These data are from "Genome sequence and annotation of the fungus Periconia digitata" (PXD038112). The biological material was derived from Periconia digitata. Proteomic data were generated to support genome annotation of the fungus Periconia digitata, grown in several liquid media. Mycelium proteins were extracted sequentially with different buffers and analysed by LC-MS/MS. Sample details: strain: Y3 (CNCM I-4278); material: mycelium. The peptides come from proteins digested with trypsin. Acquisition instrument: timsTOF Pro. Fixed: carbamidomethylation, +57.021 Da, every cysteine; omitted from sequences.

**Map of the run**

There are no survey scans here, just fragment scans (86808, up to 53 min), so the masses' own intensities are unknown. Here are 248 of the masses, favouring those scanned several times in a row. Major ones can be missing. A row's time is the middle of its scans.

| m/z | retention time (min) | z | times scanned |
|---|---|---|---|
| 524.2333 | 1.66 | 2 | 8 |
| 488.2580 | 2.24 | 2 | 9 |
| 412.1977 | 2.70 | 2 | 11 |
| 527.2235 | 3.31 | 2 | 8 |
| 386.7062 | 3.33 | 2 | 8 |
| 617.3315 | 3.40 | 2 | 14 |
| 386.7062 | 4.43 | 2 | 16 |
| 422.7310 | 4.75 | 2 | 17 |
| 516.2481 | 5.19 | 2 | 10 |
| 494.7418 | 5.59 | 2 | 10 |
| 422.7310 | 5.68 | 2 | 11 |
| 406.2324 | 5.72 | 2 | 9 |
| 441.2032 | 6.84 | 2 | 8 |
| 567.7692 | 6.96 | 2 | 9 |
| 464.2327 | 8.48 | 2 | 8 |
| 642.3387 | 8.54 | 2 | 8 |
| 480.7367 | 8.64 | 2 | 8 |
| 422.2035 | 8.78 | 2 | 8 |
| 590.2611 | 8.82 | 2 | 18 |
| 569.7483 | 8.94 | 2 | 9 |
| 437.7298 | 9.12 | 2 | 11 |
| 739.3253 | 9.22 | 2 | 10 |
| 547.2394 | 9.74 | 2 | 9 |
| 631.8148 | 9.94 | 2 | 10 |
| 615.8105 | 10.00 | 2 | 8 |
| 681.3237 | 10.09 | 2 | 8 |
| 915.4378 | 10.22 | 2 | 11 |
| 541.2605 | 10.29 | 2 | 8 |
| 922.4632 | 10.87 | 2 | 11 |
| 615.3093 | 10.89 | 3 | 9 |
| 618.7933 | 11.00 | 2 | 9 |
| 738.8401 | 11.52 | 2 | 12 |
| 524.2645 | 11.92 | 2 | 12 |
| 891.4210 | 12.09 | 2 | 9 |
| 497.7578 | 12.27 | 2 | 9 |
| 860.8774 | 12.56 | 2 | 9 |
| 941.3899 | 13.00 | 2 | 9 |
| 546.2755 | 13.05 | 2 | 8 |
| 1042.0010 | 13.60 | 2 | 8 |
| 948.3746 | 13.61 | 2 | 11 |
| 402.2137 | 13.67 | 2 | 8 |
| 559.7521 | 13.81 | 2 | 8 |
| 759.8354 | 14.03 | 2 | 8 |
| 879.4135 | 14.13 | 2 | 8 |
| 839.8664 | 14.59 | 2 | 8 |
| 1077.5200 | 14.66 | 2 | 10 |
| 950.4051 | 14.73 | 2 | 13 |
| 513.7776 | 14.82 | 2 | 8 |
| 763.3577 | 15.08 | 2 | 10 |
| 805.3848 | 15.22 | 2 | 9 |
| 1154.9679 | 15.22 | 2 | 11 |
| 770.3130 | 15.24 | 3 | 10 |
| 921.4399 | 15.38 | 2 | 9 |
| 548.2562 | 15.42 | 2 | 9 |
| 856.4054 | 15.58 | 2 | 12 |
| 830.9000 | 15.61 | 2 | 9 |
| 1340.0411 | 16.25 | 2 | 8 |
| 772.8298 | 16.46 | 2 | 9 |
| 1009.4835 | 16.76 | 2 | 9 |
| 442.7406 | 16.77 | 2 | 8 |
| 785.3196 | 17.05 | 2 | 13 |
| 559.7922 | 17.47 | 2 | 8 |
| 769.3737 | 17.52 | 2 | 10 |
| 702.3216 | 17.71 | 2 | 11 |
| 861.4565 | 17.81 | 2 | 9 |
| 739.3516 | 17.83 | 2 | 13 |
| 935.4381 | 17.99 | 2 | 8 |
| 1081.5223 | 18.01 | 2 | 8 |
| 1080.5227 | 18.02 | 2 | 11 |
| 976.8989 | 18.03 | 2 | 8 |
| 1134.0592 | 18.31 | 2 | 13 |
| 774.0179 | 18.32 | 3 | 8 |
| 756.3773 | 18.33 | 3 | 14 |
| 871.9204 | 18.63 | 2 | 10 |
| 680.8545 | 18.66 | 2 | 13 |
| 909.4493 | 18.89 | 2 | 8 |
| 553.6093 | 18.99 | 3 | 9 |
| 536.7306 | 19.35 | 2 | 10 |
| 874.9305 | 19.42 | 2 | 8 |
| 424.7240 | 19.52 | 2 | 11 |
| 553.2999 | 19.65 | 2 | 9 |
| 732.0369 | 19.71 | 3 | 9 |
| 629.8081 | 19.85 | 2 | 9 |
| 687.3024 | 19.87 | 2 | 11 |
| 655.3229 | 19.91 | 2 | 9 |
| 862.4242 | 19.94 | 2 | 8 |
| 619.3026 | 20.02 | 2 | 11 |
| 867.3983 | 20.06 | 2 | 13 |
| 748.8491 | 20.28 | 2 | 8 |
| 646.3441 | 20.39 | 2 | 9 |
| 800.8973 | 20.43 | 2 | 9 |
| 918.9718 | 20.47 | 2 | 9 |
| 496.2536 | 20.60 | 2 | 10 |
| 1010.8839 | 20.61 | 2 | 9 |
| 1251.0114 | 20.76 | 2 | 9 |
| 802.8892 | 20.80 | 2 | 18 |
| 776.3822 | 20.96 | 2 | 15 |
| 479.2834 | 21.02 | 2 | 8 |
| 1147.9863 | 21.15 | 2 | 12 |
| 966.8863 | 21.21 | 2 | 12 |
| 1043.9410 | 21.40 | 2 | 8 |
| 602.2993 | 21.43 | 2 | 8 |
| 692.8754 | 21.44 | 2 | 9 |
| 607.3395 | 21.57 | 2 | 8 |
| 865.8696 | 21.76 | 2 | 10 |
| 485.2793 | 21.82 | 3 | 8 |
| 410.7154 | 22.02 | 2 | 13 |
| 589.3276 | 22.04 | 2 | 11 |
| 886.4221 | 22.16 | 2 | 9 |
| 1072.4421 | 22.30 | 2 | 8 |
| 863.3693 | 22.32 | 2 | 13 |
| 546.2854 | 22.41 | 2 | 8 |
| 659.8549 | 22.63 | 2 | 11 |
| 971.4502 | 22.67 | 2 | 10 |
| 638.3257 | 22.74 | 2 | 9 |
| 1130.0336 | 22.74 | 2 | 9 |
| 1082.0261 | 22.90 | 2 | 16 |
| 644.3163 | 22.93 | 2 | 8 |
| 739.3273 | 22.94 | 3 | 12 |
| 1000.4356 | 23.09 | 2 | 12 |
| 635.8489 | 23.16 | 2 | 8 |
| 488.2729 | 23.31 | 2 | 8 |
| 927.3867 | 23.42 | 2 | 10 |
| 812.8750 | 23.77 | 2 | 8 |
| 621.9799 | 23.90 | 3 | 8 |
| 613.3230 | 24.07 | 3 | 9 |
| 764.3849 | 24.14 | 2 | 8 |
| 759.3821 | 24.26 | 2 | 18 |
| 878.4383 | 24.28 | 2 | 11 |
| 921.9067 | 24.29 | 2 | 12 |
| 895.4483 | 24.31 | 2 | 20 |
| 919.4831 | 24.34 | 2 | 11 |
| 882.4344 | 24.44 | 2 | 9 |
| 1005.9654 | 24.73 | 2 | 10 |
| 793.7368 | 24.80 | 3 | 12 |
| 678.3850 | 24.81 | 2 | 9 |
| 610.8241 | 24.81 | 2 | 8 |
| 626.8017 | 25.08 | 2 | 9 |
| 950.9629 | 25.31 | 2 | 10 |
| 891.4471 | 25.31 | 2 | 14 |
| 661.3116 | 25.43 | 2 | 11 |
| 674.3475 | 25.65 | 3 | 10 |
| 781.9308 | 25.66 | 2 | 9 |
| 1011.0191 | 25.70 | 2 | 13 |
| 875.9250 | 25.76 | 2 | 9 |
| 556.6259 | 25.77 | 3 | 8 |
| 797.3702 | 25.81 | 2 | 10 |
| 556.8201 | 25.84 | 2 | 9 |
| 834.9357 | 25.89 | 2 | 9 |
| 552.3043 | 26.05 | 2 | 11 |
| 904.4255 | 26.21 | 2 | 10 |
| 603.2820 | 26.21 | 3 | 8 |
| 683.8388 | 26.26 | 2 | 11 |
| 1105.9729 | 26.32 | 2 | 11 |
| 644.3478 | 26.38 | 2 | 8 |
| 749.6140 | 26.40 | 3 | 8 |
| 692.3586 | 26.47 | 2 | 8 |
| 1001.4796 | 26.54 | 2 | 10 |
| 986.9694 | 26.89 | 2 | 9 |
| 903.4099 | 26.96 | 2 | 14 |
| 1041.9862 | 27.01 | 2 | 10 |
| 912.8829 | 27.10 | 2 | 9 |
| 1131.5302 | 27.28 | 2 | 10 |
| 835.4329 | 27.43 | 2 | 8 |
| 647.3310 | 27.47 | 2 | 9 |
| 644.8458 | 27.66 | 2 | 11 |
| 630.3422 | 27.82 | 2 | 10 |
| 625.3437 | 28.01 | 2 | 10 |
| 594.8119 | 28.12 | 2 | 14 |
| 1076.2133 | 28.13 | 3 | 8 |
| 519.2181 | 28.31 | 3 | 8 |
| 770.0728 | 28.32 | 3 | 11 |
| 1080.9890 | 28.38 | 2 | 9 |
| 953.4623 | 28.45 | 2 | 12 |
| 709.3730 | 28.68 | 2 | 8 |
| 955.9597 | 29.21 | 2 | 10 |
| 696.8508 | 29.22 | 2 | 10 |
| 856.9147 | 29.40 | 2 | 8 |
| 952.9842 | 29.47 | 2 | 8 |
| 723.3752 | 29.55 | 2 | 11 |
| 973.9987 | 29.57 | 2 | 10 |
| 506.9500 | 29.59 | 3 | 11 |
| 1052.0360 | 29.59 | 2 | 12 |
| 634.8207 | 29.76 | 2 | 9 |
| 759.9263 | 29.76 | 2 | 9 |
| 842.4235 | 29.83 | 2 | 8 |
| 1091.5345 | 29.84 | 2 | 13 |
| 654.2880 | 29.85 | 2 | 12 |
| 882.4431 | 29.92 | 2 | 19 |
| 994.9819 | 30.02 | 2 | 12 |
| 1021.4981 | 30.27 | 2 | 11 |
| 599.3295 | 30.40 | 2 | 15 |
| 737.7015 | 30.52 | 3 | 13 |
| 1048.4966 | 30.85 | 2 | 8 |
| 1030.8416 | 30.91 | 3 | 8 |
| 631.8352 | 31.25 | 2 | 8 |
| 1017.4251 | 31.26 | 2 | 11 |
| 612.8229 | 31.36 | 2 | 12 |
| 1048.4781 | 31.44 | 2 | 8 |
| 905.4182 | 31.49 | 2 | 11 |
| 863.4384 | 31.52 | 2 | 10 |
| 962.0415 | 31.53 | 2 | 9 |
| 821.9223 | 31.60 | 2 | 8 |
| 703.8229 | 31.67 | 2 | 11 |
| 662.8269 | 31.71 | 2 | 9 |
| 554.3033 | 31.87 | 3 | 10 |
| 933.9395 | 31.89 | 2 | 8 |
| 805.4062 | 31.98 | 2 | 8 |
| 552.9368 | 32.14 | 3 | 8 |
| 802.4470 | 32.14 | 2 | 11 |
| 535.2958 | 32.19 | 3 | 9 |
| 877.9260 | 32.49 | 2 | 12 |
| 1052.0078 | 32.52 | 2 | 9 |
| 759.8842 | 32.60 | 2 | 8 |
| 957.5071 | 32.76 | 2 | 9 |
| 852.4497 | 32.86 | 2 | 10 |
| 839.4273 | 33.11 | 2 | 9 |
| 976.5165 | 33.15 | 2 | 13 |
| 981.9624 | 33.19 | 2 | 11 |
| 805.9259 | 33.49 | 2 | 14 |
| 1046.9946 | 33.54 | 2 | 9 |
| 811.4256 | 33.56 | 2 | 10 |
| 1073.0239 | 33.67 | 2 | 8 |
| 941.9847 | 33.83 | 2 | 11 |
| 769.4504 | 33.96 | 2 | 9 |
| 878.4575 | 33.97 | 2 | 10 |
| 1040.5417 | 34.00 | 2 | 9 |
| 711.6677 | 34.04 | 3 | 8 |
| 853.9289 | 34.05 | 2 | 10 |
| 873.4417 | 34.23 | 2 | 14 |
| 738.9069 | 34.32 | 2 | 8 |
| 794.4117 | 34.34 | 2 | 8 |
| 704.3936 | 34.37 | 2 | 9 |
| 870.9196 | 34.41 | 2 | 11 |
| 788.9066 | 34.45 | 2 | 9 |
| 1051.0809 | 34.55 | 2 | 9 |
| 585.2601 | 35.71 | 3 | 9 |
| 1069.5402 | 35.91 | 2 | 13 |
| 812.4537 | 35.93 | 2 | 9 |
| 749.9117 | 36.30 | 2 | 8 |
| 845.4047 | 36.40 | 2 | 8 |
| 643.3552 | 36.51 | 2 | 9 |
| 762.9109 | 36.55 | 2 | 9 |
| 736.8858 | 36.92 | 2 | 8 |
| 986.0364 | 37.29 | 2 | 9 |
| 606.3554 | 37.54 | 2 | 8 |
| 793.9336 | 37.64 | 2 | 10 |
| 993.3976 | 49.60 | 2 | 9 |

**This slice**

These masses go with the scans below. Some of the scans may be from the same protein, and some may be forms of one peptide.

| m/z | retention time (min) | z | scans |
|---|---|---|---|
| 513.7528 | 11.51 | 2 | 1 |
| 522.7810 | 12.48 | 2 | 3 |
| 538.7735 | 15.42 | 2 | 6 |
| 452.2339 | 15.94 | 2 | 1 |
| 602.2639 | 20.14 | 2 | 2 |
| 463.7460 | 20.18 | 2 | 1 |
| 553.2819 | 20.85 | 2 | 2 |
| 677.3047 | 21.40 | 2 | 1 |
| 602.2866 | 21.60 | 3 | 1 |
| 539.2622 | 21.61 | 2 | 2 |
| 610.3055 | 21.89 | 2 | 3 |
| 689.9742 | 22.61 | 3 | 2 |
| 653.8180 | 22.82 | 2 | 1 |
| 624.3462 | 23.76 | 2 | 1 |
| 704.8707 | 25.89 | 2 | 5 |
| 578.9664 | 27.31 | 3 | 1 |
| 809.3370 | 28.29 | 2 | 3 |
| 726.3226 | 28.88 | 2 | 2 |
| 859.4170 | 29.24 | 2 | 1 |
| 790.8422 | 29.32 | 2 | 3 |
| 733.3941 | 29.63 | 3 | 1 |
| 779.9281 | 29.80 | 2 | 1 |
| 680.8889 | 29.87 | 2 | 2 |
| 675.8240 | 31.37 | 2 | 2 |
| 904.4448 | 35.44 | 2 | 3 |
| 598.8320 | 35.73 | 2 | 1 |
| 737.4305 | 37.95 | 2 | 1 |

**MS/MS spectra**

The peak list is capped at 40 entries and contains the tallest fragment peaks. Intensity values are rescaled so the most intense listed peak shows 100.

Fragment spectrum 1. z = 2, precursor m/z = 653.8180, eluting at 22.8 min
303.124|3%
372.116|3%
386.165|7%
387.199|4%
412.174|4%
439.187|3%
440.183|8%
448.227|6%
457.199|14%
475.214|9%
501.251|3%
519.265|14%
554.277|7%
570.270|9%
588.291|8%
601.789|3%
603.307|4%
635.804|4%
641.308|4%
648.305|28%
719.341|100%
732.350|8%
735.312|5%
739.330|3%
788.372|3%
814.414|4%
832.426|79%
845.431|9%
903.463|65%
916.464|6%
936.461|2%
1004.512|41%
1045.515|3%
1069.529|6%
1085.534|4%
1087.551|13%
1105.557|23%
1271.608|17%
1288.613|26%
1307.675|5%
Annotated peaks:
  448.227 y3 +WSR
  519.265 y4 +A
  648.305 y5 +E
  719.341 y6 +A
  832.426 y7 +I
  903.463 y8 +A
  1004.512 y9 +T
  1105.557 y10 +T
  303.124 b3 +SNT
  475.214 b5 +TA
  588.291 b6 +I
  788.372 b8 +AE
  501.251 y4-H2O
  814.414 y7-H2O
  1087.551 y10-H2O
  601.789 y11-NH3^2
  386.165 b4-H2O
  457.199 b5-H2O
Likeliest peptide: SNTTAIAEAWSR (confidence 99%)
Protein: Tubulin alpha chain (PDIGIT_LOCUS4591, A0A9W4UB85)

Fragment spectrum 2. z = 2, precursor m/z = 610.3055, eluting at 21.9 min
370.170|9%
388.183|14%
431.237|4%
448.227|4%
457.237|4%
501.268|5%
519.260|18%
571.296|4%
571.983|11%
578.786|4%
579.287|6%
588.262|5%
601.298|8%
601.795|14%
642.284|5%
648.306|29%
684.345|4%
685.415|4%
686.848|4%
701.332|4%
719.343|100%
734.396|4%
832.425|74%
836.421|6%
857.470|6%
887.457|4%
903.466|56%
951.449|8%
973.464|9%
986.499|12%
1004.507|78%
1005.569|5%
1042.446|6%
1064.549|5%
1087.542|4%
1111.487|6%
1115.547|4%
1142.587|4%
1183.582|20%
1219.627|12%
Relative to scan 1, the neutral mass is about 87.02 Da lighter. Recurring here: that scan's y3, y4, y5, y6, y7, y8 and y9. Moved by the same mass: that scan's b5 to 388.183 (b4 here), b6 to 501.268 (b5 here).
Annotated peaks:
  448.227 y3 +WSR
  519.260 y4 +A
  648.306 y5 +E
  719.343 y6 +A
  832.425 y7 +I
  903.466 y8 +A
  1004.507 y9 +T
  388.183 b4
  501.268 b5 +I
  701.332 y6-H2O
  986.499 y9-H2O
  1087.542 y10-H2O
  370.170 b4-H2O
  601.298 parent-H2O^2
  601.795 parent-NH3^2
Likeliest peptide: NTTAIAEAWSR (confidence 99%)
Protein: Tubulin alpha chain (PDIGIT_LOCUS4591, A0A9W4UB85)

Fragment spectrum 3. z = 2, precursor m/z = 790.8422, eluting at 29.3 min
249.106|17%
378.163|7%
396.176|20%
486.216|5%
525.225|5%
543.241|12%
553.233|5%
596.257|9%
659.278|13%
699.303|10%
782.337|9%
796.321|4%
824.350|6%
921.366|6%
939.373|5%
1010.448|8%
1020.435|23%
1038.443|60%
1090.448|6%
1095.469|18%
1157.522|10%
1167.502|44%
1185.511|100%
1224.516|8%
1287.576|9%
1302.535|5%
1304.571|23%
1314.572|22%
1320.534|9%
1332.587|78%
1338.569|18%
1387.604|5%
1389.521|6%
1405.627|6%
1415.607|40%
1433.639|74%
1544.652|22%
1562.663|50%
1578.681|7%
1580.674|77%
Annotated peaks:
  249.106 y2 +TE
  396.176 y3 +F
  1095.469 y10
  1224.516 y11 +E
  1338.569 y12 +N
  486.216 b4
  543.241 b5 +G
  824.350 b8 +GSH
  939.373 b9 +D
  1038.443 b10 +V
  1185.511 b11 +F
  1332.587 b12 +F
  1433.639 b13 +T
  378.163 y3-H2O
  1320.534 y12-H2O
  525.225 b5-H2O
  921.366 b9-H2O
  1020.435 b10-H2O
  1167.502 b11-H2O
  1314.572 b12-H2O
  1415.607 b13-H2O
  1010.448 a10
  1157.522 a11
  1405.627 a13
  782.337 parent-NH3^2
  1580.674 parent
Likeliest peptide: ELNEGGSHDVFFTE (confidence 99%)
Protein: Tubulin alpha chain (PDIGIT_LOCUS4591, A0A9W4UB85)

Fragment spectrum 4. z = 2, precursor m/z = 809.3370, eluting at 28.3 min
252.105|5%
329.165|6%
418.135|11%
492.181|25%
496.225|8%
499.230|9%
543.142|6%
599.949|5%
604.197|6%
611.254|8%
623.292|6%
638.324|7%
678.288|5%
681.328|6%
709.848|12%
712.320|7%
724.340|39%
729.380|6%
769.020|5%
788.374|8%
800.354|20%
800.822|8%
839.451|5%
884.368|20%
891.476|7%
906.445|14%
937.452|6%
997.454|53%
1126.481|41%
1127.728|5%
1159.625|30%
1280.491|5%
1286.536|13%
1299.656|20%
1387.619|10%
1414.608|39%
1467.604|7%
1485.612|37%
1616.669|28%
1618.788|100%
Annotated peaks:
  492.181 y4
  252.105 b2 +NH
  496.225 b4 +IM
  611.254 b5 +D
  724.340 b6 +L
  884.368 b7 +C
  997.454 b8 +I
  499.230 b8^2
  1126.481 b9 +E
  1286.536 b10 +C
  1414.608 b11 +Q
  1485.612 b12 +A
  604.197 y5-NH3
  1467.604 b12-H2O
  800.822 parent-NH3^2
  418.135 ECQ internal
Likeliest peptide: NHIMDLCIECQAN (confidence 99%)
Protein: RING-type domain-containing protein (PDIGIT_LOCUS6341, A0A9W4XIW7)

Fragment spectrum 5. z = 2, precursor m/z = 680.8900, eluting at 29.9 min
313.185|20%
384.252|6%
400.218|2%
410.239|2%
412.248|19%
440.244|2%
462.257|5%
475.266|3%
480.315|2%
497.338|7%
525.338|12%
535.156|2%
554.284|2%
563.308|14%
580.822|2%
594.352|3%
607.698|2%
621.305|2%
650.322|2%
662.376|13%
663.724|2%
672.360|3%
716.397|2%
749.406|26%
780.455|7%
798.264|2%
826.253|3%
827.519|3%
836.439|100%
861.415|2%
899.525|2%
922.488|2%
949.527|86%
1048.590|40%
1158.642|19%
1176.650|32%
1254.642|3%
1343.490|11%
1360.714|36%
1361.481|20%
Annotated peaks:
  462.257 y4
  563.308 y5 +T
  662.376 y6 +V
  749.406 y7 +S
  836.439 y8 +S
  949.527 y9 +I
  475.266 y9^2
  1048.590 y10 +V
  1176.650 y11 +Q
  313.185 b3 +IAQ
  412.248 b4 +V
  525.338 b5 +I
  899.525 b9
  1158.642 y11-H2O
  594.352 b6-H2O
  780.455 b8-H2O
  497.338 a5
Likeliest peptide: IAQVISSVTSSLR (confidence 99%)
Protein: Tubulin alpha chain (PDIGIT_LOCUS4591, A0A9W4UB85)

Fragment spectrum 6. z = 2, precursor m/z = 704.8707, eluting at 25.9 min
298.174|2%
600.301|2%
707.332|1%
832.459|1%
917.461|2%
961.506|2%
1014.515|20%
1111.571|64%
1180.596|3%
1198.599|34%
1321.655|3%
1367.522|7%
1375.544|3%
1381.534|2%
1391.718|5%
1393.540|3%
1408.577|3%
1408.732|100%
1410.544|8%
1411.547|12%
Annotated peaks:
  917.461 y9
  1014.515 y10 +P
  1111.571 y11 +P
  1198.599 y12 +S
  298.174 b3 +PIS
  1180.596 y12-H2O
  1408.732 parent
Likeliest peptide: PISPPGSELAAVDR (confidence 90%)
Protein: Tubulin alpha chain (PDIGIT_LOCUS4591, A0A9W4UB85)

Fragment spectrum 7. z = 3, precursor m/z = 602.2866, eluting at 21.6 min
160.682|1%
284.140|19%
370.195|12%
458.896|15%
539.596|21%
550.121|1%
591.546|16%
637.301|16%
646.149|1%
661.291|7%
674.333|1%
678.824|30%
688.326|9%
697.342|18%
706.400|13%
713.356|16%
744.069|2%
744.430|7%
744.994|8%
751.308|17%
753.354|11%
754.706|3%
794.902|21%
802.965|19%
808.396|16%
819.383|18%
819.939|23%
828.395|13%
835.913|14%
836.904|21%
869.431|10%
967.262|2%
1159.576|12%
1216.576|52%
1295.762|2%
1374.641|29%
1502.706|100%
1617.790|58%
Annotated peaks:
  753.354 y14^2
  1216.576 b11
  637.301 b12^2 +G
  1374.641 b13 +T
  1502.706 b14 +Q
  808.396 b15^2 +L
  836.904 b16^2 +G
  678.824 b13-H2O^2
  828.395 b16-NH3^2
Likeliest peptide: GEICHLHIGQAGTQLGN (confidence 60%)
Protein: Tubulin alpha chain (PDIGIT_LOCUS4591, A0A9W4UB85), if the peptide is right

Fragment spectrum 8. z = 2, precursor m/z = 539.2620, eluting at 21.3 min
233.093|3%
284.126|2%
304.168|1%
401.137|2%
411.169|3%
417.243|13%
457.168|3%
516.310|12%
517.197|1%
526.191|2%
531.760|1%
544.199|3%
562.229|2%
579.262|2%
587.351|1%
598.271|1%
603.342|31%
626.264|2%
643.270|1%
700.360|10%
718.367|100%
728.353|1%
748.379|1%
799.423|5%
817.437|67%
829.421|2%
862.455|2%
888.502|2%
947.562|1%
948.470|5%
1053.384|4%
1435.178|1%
Annotated peaks:
  417.243 y3 +IER
  516.310 y4 +V
  603.342 y5 +S
  718.367 y6 +D
  817.437 y7 +V
  948.470 y8 +M
  700.360 y6-H2O
  799.423 y7-H2O
  457.168 b4-H2O
  544.199 b5-H2O
  643.270 b6-H2O
  233.093 a2
Likeliest peptide: EMVDSVIER (confidence 99%)
Protein: Tubulin alpha chain (PDIGIT_LOCUS4591, A0A9W4UB85)

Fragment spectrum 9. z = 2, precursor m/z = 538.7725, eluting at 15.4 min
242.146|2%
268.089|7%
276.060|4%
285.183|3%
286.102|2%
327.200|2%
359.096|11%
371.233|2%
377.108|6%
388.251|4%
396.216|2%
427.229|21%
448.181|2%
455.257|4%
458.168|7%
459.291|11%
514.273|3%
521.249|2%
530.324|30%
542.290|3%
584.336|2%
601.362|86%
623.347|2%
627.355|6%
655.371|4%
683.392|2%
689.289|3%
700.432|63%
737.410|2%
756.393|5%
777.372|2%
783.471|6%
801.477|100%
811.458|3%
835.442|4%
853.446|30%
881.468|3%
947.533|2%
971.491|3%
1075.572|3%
Annotated peaks:
  388.251 y3 +QLK
  459.291 y4 +A
  530.324 y5 +A
  601.362 y6 +A
  700.432 y7 +V
  801.477 y8 +T
  276.060 b2 +DC
  377.108 b3 +T
  689.289 b7
  371.233 y3-NH3
  584.336 y6-NH3
  683.392 y7-NH3
  783.471 y8-H2O
  359.096 b3-H2O
  458.168 b4-H2O
  242.146 QL internal
Likeliest peptide: DCTVAAAQLK (confidence 99%)
Protein: Tubulin alpha chain (PDIGIT_LOCUS4591, A0A9W4UB85)

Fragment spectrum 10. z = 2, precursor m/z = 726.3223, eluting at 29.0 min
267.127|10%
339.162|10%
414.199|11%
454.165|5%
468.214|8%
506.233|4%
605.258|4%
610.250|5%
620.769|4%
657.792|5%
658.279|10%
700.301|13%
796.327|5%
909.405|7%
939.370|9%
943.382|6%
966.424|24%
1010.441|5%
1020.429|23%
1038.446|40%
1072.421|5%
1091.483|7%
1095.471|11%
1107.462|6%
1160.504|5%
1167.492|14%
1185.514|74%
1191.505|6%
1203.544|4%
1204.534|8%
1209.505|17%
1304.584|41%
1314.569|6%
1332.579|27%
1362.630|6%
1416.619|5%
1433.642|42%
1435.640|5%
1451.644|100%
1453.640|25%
Relative to scan 3, the neutral mass is about 129.04 Da lighter. Shared peaks include scan 3's b9, b10, b11 and b12. Moved by the same mass: scan 3's y10 to 966.424 (y9 here), y11 to 1095.471 (y10 here), y12 to 1209.505 (y11 here).
Annotated peaks:
  267.127 y2 +FT
  414.199 y3 +F
  909.405 y8
  966.424 y9 +G
  1095.471 y10 +E
  1209.505 y11 +N
  605.258 y11^2
  939.370 b9
  1038.446 b10 +V
  1185.514 b11 +F
  1332.579 b12 +F
  1191.505 y11-H2O
  1304.584 y12-H2O
  339.162 b3-H2O
  468.214 b4-H2O
  1020.429 b10-H2O
  1167.492 b11-H2O
  1314.569 b12-H2O
  657.792 b12-H2O^2
  658.279 b12-NH3^2
  1010.441 a10
  1451.644 parent
Likeliest peptide: ELNEGGSHDVFFT (confidence 99%)
Protein: Tubulin alpha chain (PDIGIT_LOCUS4591, A0A9W4UB85)

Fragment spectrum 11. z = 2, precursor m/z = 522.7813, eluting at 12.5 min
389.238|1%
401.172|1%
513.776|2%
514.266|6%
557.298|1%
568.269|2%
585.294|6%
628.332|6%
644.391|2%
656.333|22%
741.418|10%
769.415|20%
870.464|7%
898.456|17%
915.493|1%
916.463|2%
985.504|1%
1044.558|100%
Annotated peaks:
  389.238 y3 +LEK
  644.391 y6 +LAA
  401.172 b3 +RED
  514.266 b4 +L
  585.294 b5 +A
  656.333 b6 +A
  769.415 b7 +L
  898.456 b8 +E
  741.418 y7-H2O
  870.464 y8-H2O
  568.269 b5-NH3
  557.298 a5
  628.332 a6
  513.776 parent-H2O^2
  1044.558 parent
Likeliest peptide: REDLAALEK (confidence 99%)
Protein: Tubulin alpha chain (PDIGIT_LOCUS4591, A0A9W4UB85)

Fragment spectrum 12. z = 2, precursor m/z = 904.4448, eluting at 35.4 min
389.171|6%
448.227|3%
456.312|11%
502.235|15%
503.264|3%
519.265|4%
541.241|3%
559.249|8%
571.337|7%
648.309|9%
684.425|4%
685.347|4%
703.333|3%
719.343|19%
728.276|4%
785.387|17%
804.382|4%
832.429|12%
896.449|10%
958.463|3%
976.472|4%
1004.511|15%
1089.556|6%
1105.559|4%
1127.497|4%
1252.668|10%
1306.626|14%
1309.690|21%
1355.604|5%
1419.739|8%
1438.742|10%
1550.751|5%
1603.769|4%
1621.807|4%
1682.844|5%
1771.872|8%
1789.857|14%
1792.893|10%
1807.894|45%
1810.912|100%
Relative to scan 1, the neutral mass is about 501.25 Da heavier. Recurring here: that scan's y3, y4, y5, y6, y7, y9 and y10. Moved by the same mass: that scan's b3 to 804.382 (b8 here), b5 to 976.472 (b10 here), b6 to 1089.556 (b11 here).
Annotated peaks:
  448.227 y3 +WSR
  519.265 y4 +A
  648.309 y5 +E
  719.343 y6 +A
  832.429 y7 +I
  1004.511 y9 +TA
  1105.559 y10 +T
  1306.626 y12 +SN
  1550.751 y14 +ML
  1621.807 y15 +A
  703.333 b7
  804.382 b8 +T
  976.472 b10 +TA
  1089.556 b11 +I
  502.235 y4-NH3
  1603.769 y15-H2O
  958.463 b10-H2O
  1807.894 parent
Likeliest peptide: SVAMLSNTTAIAEAWSR (confidence 99%)
Protein: Tubulin alpha chain (PDIGIT_LOCUS4591, A0A9W4UB85)

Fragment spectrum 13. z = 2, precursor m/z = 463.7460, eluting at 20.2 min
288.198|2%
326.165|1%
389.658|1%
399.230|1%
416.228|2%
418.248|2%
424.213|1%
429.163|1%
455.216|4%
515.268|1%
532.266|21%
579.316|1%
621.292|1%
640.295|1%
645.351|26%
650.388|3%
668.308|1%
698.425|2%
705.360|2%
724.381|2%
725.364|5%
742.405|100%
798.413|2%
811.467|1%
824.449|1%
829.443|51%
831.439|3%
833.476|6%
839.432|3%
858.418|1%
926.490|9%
Annotated peaks:
  288.198 y2 +IR
  532.266 y4 +DE
  645.351 y5 +I
  742.405 y6 +P
  829.443 y7 +S
  399.230 y3-H2O
  724.381 y6-H2O
  725.364 y6-NH3
  621.292 b6-H2O
  926.490 parent
Likeliest peptide: PSPIDEIR (confidence 99%)
Protein: Tubulin alpha chain (PDIGIT_LOCUS4591, A0A9W4UB85)

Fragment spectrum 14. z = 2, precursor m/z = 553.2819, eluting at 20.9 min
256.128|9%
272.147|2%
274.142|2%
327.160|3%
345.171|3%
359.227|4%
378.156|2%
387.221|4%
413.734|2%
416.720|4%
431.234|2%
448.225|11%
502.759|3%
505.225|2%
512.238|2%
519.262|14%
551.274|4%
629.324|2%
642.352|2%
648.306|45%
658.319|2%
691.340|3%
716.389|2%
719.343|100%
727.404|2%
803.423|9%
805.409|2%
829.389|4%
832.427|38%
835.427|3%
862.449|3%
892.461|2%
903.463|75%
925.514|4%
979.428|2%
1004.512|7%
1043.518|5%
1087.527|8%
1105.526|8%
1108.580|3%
Relative to scan 2, this peptide measures about 114.05 Da lighter. Recurring here: scan 2's y3, y4, y5, y6, y7, y8 and y9. Moved by the same mass: that scan's b4 to 274.142 (b3 here), b5 to 387.221 (b4 here).
Annotated peaks:
  448.225 y3 +WSR
  519.262 y4 +A
  648.306 y5 +E
  719.343 y6 +A
  832.427 y7 +I
  416.720 y7^2
  903.463 y8 +A
  1004.512 y9 +T
  502.759 y9^2
  274.142 b3 +TTA
  387.221 b4 +I
  256.128 b3-H2O
  359.227 a4
Likeliest peptide: TTAIAEAWSR (confidence 99%)
Protein: Tubulin alpha chain (PDIGIT_LOCUS4591, A0A9W4UB85)

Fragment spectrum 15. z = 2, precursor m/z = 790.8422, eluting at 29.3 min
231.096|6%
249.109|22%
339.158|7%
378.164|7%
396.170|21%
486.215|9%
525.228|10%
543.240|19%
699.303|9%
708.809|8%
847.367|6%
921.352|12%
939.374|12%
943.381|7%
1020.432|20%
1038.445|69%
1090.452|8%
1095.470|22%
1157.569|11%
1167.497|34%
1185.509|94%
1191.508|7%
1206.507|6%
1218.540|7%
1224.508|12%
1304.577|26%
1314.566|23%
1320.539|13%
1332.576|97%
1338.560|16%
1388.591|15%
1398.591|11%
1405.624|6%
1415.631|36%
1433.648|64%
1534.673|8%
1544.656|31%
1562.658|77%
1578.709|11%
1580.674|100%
The same precursor as scan 3 and at about the same time. The peaks in common include scan 3's b11, b12, b13, y2, y3, y10, y11 and y12.
Annotated peaks:
  249.109 y2 +TE
  396.170 y3 +F
  1095.470 y10
  1224.508 y11 +E
  1338.560 y12 +N
  486.215 b4
  543.240 b5 +G
  939.374 b9
  1038.445 b10 +V
  1185.509 b11 +F
  1332.576 b12 +F
  1433.648 b13 +T
  231.096 y2-H2O
  378.164 y3-H2O
  1206.507 y11-H2O
  1320.539 y12-H2O
  339.158 b3-H2O
  525.228 b5-H2O
  921.352 b9-H2O
  1020.432 b10-H2O
  1167.497 b11-H2O
  1314.566 b12-H2O
  1415.631 b13-H2O
  708.809 b13-NH3^2
  1304.577 a12
  1405.624 a13
  1580.674 parent
Likeliest peptide: ELNEGGSHDVFFTE (confidence 99%)
Protein: Tubulin alpha chain (PDIGIT_LOCUS4591, A0A9W4UB85)

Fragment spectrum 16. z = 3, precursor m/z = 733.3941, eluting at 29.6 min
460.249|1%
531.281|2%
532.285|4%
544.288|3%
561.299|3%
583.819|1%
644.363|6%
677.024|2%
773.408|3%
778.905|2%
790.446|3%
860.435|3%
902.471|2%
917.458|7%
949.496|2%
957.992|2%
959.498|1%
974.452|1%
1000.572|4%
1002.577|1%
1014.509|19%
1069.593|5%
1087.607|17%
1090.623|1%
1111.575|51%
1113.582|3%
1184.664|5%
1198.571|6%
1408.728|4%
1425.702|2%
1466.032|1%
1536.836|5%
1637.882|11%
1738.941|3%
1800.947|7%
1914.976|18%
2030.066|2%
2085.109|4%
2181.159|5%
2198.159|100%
Compared with scan 6, the neutral mass is about 789.43 Da heavier. Recurring here: that scan's y9, y10 and y11. Moved by the same mass: that scan's b3 to 1087.607 (b10 here).
Annotated peaks:
  460.249 y4
  531.281 y5 +A
  644.363 y6 +L
  773.408 y7 +E
  860.435 y8 +S
  917.458 y9 +G
  1014.509 y10 +P
  1111.575 y11 +P
  1408.728 y14 +PIS
  1536.836 y15 +K
  1637.882 y16 +T
  1800.947 y17 +Y
  1914.976 y18 +N
  957.992 y18^2
  2085.109 y20 +GI
  561.299 b5
  790.446 b7 +TK
  1000.572 b9 +PI
  1087.607 b10 +S
  1184.664 b11 +P
  1738.941 b17
  949.496 y18-NH3^2
  1069.593 b10-H2O
  583.819 b11-H2O^2
  2198.159 parent
Likeliest peptide: LGINYTKPISPPGSELAAVDR (confidence 99%)
Protein: Tubulin alpha chain (PDIGIT_LOCUS4591, A0A9W4UB85)

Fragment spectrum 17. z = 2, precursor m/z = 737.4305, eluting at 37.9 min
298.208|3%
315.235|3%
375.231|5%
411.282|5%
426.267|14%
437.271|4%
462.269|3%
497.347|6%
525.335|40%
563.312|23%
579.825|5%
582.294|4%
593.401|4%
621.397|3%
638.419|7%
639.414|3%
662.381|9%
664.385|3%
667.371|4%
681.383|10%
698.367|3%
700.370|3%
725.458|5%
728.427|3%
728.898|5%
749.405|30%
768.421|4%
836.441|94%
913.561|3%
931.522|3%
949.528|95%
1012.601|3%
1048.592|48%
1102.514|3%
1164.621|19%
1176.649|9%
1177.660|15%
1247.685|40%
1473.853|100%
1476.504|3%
Against scan 5, this peptide measures about 113.08 Da heavier. Shared peaks include scan 5's y4, y5, y6, y7, y8, y9, y10 and y11. Shifted by that mass: scan 5's b3 to 426.267 (b4 here), b4 to 525.335 (b5 here), b5 to 638.419 (b6 here), b9 to 1012.601 (b10 here).
Annotated peaks:
  375.231 y3 +SLR
  462.269 y4 +S
  563.312 y5 +T
  662.381 y6 +V
  749.405 y7 +S
  836.441 y8 +S
  949.528 y9 +I
  1048.592 y10 +V
  1176.649 y11 +Q
  1247.685 y12 +A
  298.208 b3 +LIA
  426.267 b4 +Q
  525.335 b5 +V
  638.419 b6 +I
  725.458 b7 +S
  1012.601 b10 +SVT
  931.522 y9-H2O
  579.825 y11-H2O^2
  621.397 b6-NH3
  728.427 parent-H2O^2
  1473.853 parent
Likeliest peptide: LIAQVISSVTSSLR (confidence 99%)
Protein: Tubulin alpha chain (PDIGIT_LOCUS4591, A0A9W4UB85)

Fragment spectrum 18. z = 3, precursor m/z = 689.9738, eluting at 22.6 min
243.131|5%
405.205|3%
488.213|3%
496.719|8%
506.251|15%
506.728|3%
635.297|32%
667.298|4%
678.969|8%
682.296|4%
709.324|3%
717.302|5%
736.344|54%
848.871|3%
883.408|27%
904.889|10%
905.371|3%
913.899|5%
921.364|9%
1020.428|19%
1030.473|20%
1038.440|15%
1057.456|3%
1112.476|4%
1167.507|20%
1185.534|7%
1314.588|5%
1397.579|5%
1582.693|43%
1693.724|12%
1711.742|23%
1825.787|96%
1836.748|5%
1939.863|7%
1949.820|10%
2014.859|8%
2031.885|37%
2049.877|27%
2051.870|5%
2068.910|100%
Against scan 3, the neutral mass is about 487.23 Da heavier. Shared peaks include that scan's b10. Shifted by that mass: that scan's y2 to 736.344 (y7 here), y3 to 883.408 (y8 here), y10 to 1582.693 (y15 here), y11 to 1711.742 (y16 here), y12 to 1825.787 (y17 here).
Annotated peaks:
  405.205 y4
  506.251 y5 +T
  635.297 y6 +E
  736.344 y7 +T
  883.408 y8 +F
  1030.473 y9 +F
  1582.693 y15
  1711.742 y16 +E
  1825.787 y17 +N
  243.131 b2 +EL
  1038.440 b10
  717.302 b13^2 +FFT
  506.728 y9-H2O^2
  1693.724 y16-H2O
  904.889 y17-NH3^2
  921.364 b9-H2O
  1020.428 b10-H2O
  1167.507 b11-H2O
Likeliest peptide: ELNEGGSHDVFFTETNSGK (confidence 99%)
Protein: Tubulin alpha chain (PDIGIT_LOCUS4591, A0A9W4UB85)

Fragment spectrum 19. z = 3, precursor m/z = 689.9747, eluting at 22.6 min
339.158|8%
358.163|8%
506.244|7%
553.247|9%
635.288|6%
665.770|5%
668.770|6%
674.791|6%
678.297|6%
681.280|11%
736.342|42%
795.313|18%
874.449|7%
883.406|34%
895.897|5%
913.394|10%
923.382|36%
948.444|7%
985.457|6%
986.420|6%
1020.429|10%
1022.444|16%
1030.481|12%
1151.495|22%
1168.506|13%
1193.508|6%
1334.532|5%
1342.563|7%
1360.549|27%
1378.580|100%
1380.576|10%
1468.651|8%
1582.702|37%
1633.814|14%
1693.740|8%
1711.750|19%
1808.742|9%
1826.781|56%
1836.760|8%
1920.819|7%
Same precursor as scan 18 and at about the same time. The peaks in common include that scan's y5, y6, y7, y8, y9, y15 and y16.
Annotated peaks:
  506.244 y5
  635.288 y6 +E
  736.342 y7 +T
  883.406 y8 +F
  1030.481 y9 +F
  1468.651 y13
  1582.702 y15 +GG
  1711.750 y16 +E
  913.394 y17^2 +N
  1693.740 y16-H2O
  1808.742 y17-NH3
  1920.819 y18-H2O
  339.158 b3-H2O
  1020.429 b10-H2O
  1168.506 b11-NH3
Likeliest peptide: ELNEGGSHDVFFTETNSGK (confidence 90%)
Protein: Tubulin alpha chain (PDIGIT_LOCUS4591, A0A9W4UB85)

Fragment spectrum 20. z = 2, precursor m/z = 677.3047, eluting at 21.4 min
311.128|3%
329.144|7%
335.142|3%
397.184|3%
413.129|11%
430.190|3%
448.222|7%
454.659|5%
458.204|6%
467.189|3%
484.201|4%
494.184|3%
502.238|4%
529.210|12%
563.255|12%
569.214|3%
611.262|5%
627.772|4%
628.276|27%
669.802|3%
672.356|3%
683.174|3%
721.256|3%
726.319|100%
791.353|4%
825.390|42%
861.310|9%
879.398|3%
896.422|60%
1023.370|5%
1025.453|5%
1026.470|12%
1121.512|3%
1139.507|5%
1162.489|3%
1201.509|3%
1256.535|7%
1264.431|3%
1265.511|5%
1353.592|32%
Annotated peaks:
  335.142 y2 +CR
  563.255 y4 +DI
  726.319 y5 +Y
  825.390 y6 +V
  896.422 y7 +A
  1025.453 y8 +E
  1139.507 y9 +N
  627.772 y10^2 +D
  329.144 b3 +VDN
  791.353 b7
  879.398 y7-NH3
  1121.512 y9-H2O
  311.128 b3-H2O
  611.262 b6-NH3
  1353.592 parent
Likeliest peptide: VDNEAVYDICR (confidence 99%)
Protein: Tubulin alpha chain (PDIGIT_LOCUS4591, A0A9W4UB85)

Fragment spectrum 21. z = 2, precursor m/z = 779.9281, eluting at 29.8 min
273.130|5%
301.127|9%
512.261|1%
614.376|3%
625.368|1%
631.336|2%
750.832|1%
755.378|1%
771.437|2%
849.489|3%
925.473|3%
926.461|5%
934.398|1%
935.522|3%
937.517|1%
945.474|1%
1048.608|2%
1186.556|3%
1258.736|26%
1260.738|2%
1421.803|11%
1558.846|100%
Annotated peaks:
  614.376 y6
  935.522 y9 +SYA
  1048.608 y10 +I
  1258.736 y12 +PL
  1421.803 y13 +Y
  301.127 b2 +HY
  945.474 b8
  273.130 a2
  771.437 parent-NH3^2
Likeliest peptide: HYPLISYAPVISAK (confidence 90%)
Protein: Tubulin alpha chain (PDIGIT_LOCUS4591, A0A9W4UB85)

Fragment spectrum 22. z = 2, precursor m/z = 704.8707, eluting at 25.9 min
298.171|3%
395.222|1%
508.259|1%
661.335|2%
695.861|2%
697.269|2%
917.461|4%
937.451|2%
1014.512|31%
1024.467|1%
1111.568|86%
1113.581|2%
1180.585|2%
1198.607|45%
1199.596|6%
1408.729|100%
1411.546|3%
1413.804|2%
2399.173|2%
The same precursor as scan 6 and at about the same time. Recurring here: that scan's b3, y9, y10, y11 and y12.
Annotated peaks:
  917.461 y9
  1014.512 y10 +P
  1111.568 y11 +P
  1198.607 y12 +S
  298.171 b3 +PIS
  395.222 b4 +P
  1180.585 y12-H2O
  695.861 parent-H2O^2
  1408.729 parent
Likeliest peptide: PISPPGSELAAVDR (confidence 90%)
Protein: Tubulin alpha chain (PDIGIT_LOCUS4591, A0A9W4UB85)

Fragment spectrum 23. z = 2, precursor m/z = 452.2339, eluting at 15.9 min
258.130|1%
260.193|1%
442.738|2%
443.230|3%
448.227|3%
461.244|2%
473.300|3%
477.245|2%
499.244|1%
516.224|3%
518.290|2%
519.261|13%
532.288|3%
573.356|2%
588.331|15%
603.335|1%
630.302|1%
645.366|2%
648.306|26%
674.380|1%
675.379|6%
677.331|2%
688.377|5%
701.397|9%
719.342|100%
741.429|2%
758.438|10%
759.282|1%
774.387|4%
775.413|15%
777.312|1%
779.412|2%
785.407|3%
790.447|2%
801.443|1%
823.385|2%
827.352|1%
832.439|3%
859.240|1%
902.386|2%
Compared with scan 14, the neutral mass is about 202.10 Da lighter. Shared peaks include that scan's y3, y4, y5 and y6.
Annotated peaks:
  448.227 y3 +WSR
  519.261 y4 +A
  648.306 y5 +E
  719.342 y6 +A
  443.230 parent-H2O^2
Likeliest peptide: AIAEAWSR (confidence 99%)
Protein: Tubulin alpha chain (PDIGIT_LOCUS4591, A0A9W4UB85)

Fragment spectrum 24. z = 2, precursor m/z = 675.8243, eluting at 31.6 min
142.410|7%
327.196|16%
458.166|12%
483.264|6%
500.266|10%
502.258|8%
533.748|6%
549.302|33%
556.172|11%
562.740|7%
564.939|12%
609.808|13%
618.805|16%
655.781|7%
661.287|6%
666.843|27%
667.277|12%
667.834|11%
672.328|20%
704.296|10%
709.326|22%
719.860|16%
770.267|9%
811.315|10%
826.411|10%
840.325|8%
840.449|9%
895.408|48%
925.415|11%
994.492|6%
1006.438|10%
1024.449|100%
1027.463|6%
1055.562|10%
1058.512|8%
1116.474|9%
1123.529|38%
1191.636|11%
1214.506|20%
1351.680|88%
Annotated peaks:
  549.302 y5
  709.326 y6 +C
  895.408 y7 +W
  1024.449 y8 +E
  1123.529 y9 +V
  618.805 y10^2 +L
  327.196 b3 +NLV
  1006.438 y8-H2O
  609.808 y10-H2O^2
Likeliest peptide: NLVEWCPTGFK (confidence 99%)
Protein: Tubulin alpha chain (PDIGIT_LOCUS4591, A0A9W4UB85)

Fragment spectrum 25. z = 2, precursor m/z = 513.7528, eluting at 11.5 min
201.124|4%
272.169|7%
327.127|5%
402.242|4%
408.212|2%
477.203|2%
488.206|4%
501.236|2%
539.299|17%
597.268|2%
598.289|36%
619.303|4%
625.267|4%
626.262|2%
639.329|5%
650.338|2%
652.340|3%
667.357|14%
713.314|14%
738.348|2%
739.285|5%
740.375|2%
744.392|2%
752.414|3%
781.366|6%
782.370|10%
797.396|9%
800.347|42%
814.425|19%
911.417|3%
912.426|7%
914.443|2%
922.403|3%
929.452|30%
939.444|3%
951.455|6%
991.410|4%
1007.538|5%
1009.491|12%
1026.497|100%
Annotated peaks:
  402.242 y3 +LNR
  539.299 y4 +H
  667.357 y5 +Q
  814.425 y6 +F
  929.452 y7 +D
  488.206 b4
  625.267 b5 +H
  738.348 b6 +L
  797.396 y6-NH3
  912.426 y7-NH3
  597.268 a5
  1026.497 parent
Likeliest peptide: PDFQHLNR (confidence 99%)
Protein: Tubulin alpha chain (PDIGIT_LOCUS4591, A0A9W4UB85)

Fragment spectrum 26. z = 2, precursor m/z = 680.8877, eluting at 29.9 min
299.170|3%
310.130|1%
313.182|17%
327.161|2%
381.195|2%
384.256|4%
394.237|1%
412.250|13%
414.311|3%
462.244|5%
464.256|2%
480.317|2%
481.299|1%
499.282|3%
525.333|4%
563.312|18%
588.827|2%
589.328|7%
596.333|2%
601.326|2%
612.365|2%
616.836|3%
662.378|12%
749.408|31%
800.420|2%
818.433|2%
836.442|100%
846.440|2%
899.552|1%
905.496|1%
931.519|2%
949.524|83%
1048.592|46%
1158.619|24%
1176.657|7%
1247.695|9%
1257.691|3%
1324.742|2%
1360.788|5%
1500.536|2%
The same precursor as scan 5 and at about the same time. The peaks in common include scan 5's b5, y5, y6, y7, y8, y9, y10 and y11.
Annotated peaks:
  563.312 y5
  662.378 y6 +V
  749.408 y7 +S
  836.442 y8 +S
  949.524 y9 +I
  1048.592 y10 +V
  1176.657 y11 +Q
  588.827 y11^2
  1247.695 y12 +A
  313.182 b3 +IAQ
  412.250 b4 +V
  525.333 b5 +I
  612.365 b6 +S
  818.433 y8-H2O
  931.519 y9-H2O
  1158.619 y11-H2O
  394.237 b4-H2O
  384.256 a4
  299.170 AQV internal
Likeliest peptide: IAQVISSVTSSLR (confidence 99%)
Protein: Tubulin alpha chain (PDIGIT_LOCUS4591, A0A9W4UB85)

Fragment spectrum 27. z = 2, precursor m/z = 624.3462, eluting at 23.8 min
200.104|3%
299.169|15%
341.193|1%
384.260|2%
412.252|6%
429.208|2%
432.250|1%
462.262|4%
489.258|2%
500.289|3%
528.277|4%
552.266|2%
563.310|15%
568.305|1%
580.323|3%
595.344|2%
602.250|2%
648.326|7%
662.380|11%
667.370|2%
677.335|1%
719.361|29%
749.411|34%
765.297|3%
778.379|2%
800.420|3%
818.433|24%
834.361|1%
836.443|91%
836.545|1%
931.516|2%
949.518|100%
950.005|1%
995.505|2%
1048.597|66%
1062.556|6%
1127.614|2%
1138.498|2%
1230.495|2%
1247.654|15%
Against scan 26, this peptide measures about 113.08 Da lighter. The peaks in common include scan 26's y5, y6, y7, y8, y9 and y10. Shifted by that mass: scan 26's b3 to 200.104 (b2 here), b4 to 299.169 (b3 here), b5 to 412.252 (b4 here).
Annotated peaks:
  462.262 y4
  563.310 y5 +T
  662.380 y6 +V
  749.411 y7 +S
  836.443 y8 +S
  949.518 y9 +I
  1048.597 y10 +V
  200.104 b2 +AQ
  299.169 b3 +V
  412.252 b4 +I
  818.433 y8-H2O
  931.516 y9-H2O
  580.323 y11-NH3^2
  568.305 b6-H2O
  667.370 b7-H2O
  384.260 a4
Likeliest peptide: AQVISSVTSSLR (confidence 99%)
Protein: Tubulin alpha chain (PDIGIT_LOCUS4591, A0A9W4UB85)

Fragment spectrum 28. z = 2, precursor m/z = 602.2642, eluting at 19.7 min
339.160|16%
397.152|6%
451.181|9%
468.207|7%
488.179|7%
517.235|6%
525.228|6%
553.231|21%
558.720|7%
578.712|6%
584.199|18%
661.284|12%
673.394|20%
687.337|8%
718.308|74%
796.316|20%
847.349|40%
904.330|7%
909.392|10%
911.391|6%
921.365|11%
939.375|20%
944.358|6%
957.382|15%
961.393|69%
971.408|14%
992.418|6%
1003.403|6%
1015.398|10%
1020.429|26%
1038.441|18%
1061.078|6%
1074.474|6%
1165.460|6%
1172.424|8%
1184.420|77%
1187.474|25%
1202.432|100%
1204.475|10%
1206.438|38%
Compared with scan 10, the neutral mass is about 248.12 Da lighter. Recurring here: scan 10's b9 and b10. Shifted by that mass: scan 10's y8 to 661.284 (y6 here), y9 to 718.308 (y7 here), y10 to 847.349 (y8 here), y11 to 961.393 (y9 here).
Annotated peaks:
  517.235 y4
  661.284 y6 +GS
  718.308 y7 +G
  847.349 y8 +E
  961.393 y9 +N
  1074.474 y10 +L
  939.375 b9
  1038.441 b10 +V
  944.358 y9-NH3
  339.160 b3-H2O
  468.207 b4-H2O
  525.228 b5-H2O
  921.365 b9-H2O
  1020.429 b10-H2O
Likeliest peptide: ELNEGGSHDVF (confidence 99%)
Protein: Tubulin alpha chain (PDIGIT_LOCUS4591, A0A9W4UB85)

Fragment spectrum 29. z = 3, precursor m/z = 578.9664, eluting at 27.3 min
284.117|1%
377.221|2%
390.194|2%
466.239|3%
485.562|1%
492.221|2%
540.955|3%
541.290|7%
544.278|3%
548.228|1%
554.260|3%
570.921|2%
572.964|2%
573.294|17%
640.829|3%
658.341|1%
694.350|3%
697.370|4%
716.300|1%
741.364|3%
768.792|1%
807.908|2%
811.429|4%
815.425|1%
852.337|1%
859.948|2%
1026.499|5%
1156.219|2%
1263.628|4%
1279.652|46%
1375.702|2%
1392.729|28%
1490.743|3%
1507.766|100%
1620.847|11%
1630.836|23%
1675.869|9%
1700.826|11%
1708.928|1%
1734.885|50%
Annotated peaks:
  1026.499 y8
  1279.652 y10 +PR
  1392.729 y11 +I
  1507.766 y12 +D
  1620.847 y13 +L
  540.955 y13^3
  1375.702 y11-NH3
  1490.743 y12-NH3
  572.964 parent-H2O^3
  573.294 parent-NH3^3
  1734.885 parent
  466.239 PRPD internal
  741.364 PRPDFQ internal
Likeliest peptide: NLDIPRPDFQHLNR (confidence 90%)
Protein: Tubulin alpha chain (PDIGIT_LOCUS4591, A0A9W4UB85)

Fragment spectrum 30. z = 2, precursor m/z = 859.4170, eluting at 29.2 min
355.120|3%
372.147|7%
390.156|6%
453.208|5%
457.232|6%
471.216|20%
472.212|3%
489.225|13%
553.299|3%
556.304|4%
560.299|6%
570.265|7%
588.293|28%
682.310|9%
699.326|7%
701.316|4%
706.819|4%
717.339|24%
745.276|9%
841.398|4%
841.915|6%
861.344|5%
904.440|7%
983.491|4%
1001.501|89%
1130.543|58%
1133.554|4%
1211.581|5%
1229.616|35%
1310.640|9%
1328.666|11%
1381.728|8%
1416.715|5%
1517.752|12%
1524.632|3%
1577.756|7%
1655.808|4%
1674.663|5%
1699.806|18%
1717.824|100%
Annotated peaks:
  457.232 y4
  556.304 y5 +V
  904.440 y8 +YNA
  1001.501 y9 +P
  1130.543 y10 +E
  1229.616 y11 +V
  1328.666 y12 +V
  390.156 b4
  489.225 b5 +V
  588.293 b6 +V
  717.339 b7 +E
  983.491 y9-H2O
  1211.581 y11-H2O
  1310.640 y12-H2O
  372.147 b4-H2O
  471.216 b5-H2O
  472.212 b5-NH3
  699.326 b7-H2O
  560.299 a6
  1717.824 parent
Likeliest peptide: NSTSVVEPYNAVLSTH (confidence 90%)
Protein: Tubulin alpha chain (PDIGIT_LOCUS4591, A0A9W4UB85)

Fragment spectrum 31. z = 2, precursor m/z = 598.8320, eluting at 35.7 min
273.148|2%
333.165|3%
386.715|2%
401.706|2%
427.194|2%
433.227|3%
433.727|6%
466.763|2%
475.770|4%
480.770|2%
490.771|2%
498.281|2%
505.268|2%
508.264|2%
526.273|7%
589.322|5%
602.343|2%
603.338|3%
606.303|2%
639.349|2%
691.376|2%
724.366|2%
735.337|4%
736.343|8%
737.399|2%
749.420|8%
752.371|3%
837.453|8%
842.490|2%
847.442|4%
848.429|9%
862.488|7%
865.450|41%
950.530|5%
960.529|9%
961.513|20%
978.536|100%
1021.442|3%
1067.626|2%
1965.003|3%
Annotated peaks:
  526.273 b4
  752.371 b6 +PE
  865.450 b7 +L
  433.227 b7^2
  978.536 b8 +L
  508.264 b4-H2O
  606.303 b5-NH3
  735.337 b6-NH3
  847.442 b7-H2O
  848.429 b7-NH3
  960.529 b8-H2O
  961.513 b8-NH3
  480.770 b8-H2O^2
  498.281 a4
  837.453 a7
Likeliest peptide: QLFHPELLIS (confidence 80%)
Protein: Tubulin alpha chain (PDIGIT_LOCUS4591, A0A9W4UB85), if the peptide is right

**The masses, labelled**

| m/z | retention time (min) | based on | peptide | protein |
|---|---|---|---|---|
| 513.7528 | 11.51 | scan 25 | PDFQHLNR | Tubulin alpha chain (A0A9W4UB85) |
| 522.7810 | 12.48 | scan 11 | REDLAALEK | Tubulin alpha chain (A0A9W4UB85) |
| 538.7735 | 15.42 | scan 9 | DCTVAAAQLK | Tubulin alpha chain (A0A9W4UB85) |
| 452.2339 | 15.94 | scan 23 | AIAEAWSR | Tubulin alpha chain (A0A9W4UB85) |
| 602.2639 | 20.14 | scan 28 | ELNEGGSHDVF | Tubulin alpha chain (A0A9W4UB85) |
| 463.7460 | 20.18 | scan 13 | PSPIDEIR | Tubulin alpha chain (A0A9W4UB85) |
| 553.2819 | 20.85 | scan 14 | TTAIAEAWSR | Tubulin alpha chain (A0A9W4UB85) |
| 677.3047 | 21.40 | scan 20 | VDNEAVYDICR | Tubulin alpha chain (A0A9W4UB85) |
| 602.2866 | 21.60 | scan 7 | GEICHLHIGQAGTQLGN (uncertain) | Tubulin alpha chain (A0A9W4UB85), if the peptide is right |
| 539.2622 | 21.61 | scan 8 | EMVDSVIER | Tubulin alpha chain (A0A9W4UB85) |
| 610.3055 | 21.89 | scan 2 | NTTAIAEAWSR | Tubulin alpha chain (A0A9W4UB85) |
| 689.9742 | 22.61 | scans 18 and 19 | ELNEGGSHDVFFTETNSGK | Tubulin alpha chain (A0A9W4UB85) |
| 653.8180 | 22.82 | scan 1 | SNTTAIAEAWSR | Tubulin alpha chain (A0A9W4UB85) |
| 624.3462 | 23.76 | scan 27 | AQVISSVTSSLR | Tubulin alpha chain (A0A9W4UB85) |
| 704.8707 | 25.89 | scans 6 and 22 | PISPPGSELAAVDR | Tubulin alpha chain (A0A9W4UB85) |
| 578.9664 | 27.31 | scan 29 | NLDIPRPDFQHLNR | Tubulin alpha chain (A0A9W4UB85) |
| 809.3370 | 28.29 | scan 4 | NHIMDLCIECQAN | RING-type domain-containing protein (A0A9W4XIW7) |
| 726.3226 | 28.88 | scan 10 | ELNEGGSHDVFFT | Tubulin alpha chain (A0A9W4UB85) |
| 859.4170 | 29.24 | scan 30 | NSTSVVEPYNAVLSTH | Tubulin alpha chain (A0A9W4UB85) |
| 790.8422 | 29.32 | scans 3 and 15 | ELNEGGSHDVFFTE | Tubulin alpha chain (A0A9W4UB85) |
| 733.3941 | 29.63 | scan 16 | LGINYTKPISPPGSELAAVDR | Tubulin alpha chain (A0A9W4UB85) |
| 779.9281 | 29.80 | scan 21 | HYPLISYAPVISAK | Tubulin alpha chain (A0A9W4UB85) |
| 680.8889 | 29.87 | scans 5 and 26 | IAQVISSVTSSLR | Tubulin alpha chain (A0A9W4UB85) |
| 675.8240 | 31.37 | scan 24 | NLVEWCPTGFK | Tubulin alpha chain (A0A9W4UB85) |
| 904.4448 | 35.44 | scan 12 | SVAMLSNTTAIAEAWSR | Tubulin alpha chain (A0A9W4UB85) |
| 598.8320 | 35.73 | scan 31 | QLFHPELLIS (uncertain) | Tubulin alpha chain (A0A9W4UB85), if the peptide is right |
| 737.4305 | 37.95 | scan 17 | LIAQVISSVTSSLR | Tubulin alpha chain (A0A9W4UB85) |

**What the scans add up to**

- Scans 1, 2, 3, 5, 6, 8, 9, 10, 11, 12, 13, 14, 15, 16, 17, 18, 19, 20, 21, 22, 23, 24, 25, 26, 27, 28, 29 and 30: 24 peptides of Tubulin alpha chain (PDIGIT_LOCUS4591, A0A9W4UB85). These scans cover residues 43-61, 73-80, 114-122, 178-193, 205-215, 217-244, 267-280, 328-337, 343-391 and 423-431 of its 451 residues. Scans 7 and 31 may belong here too.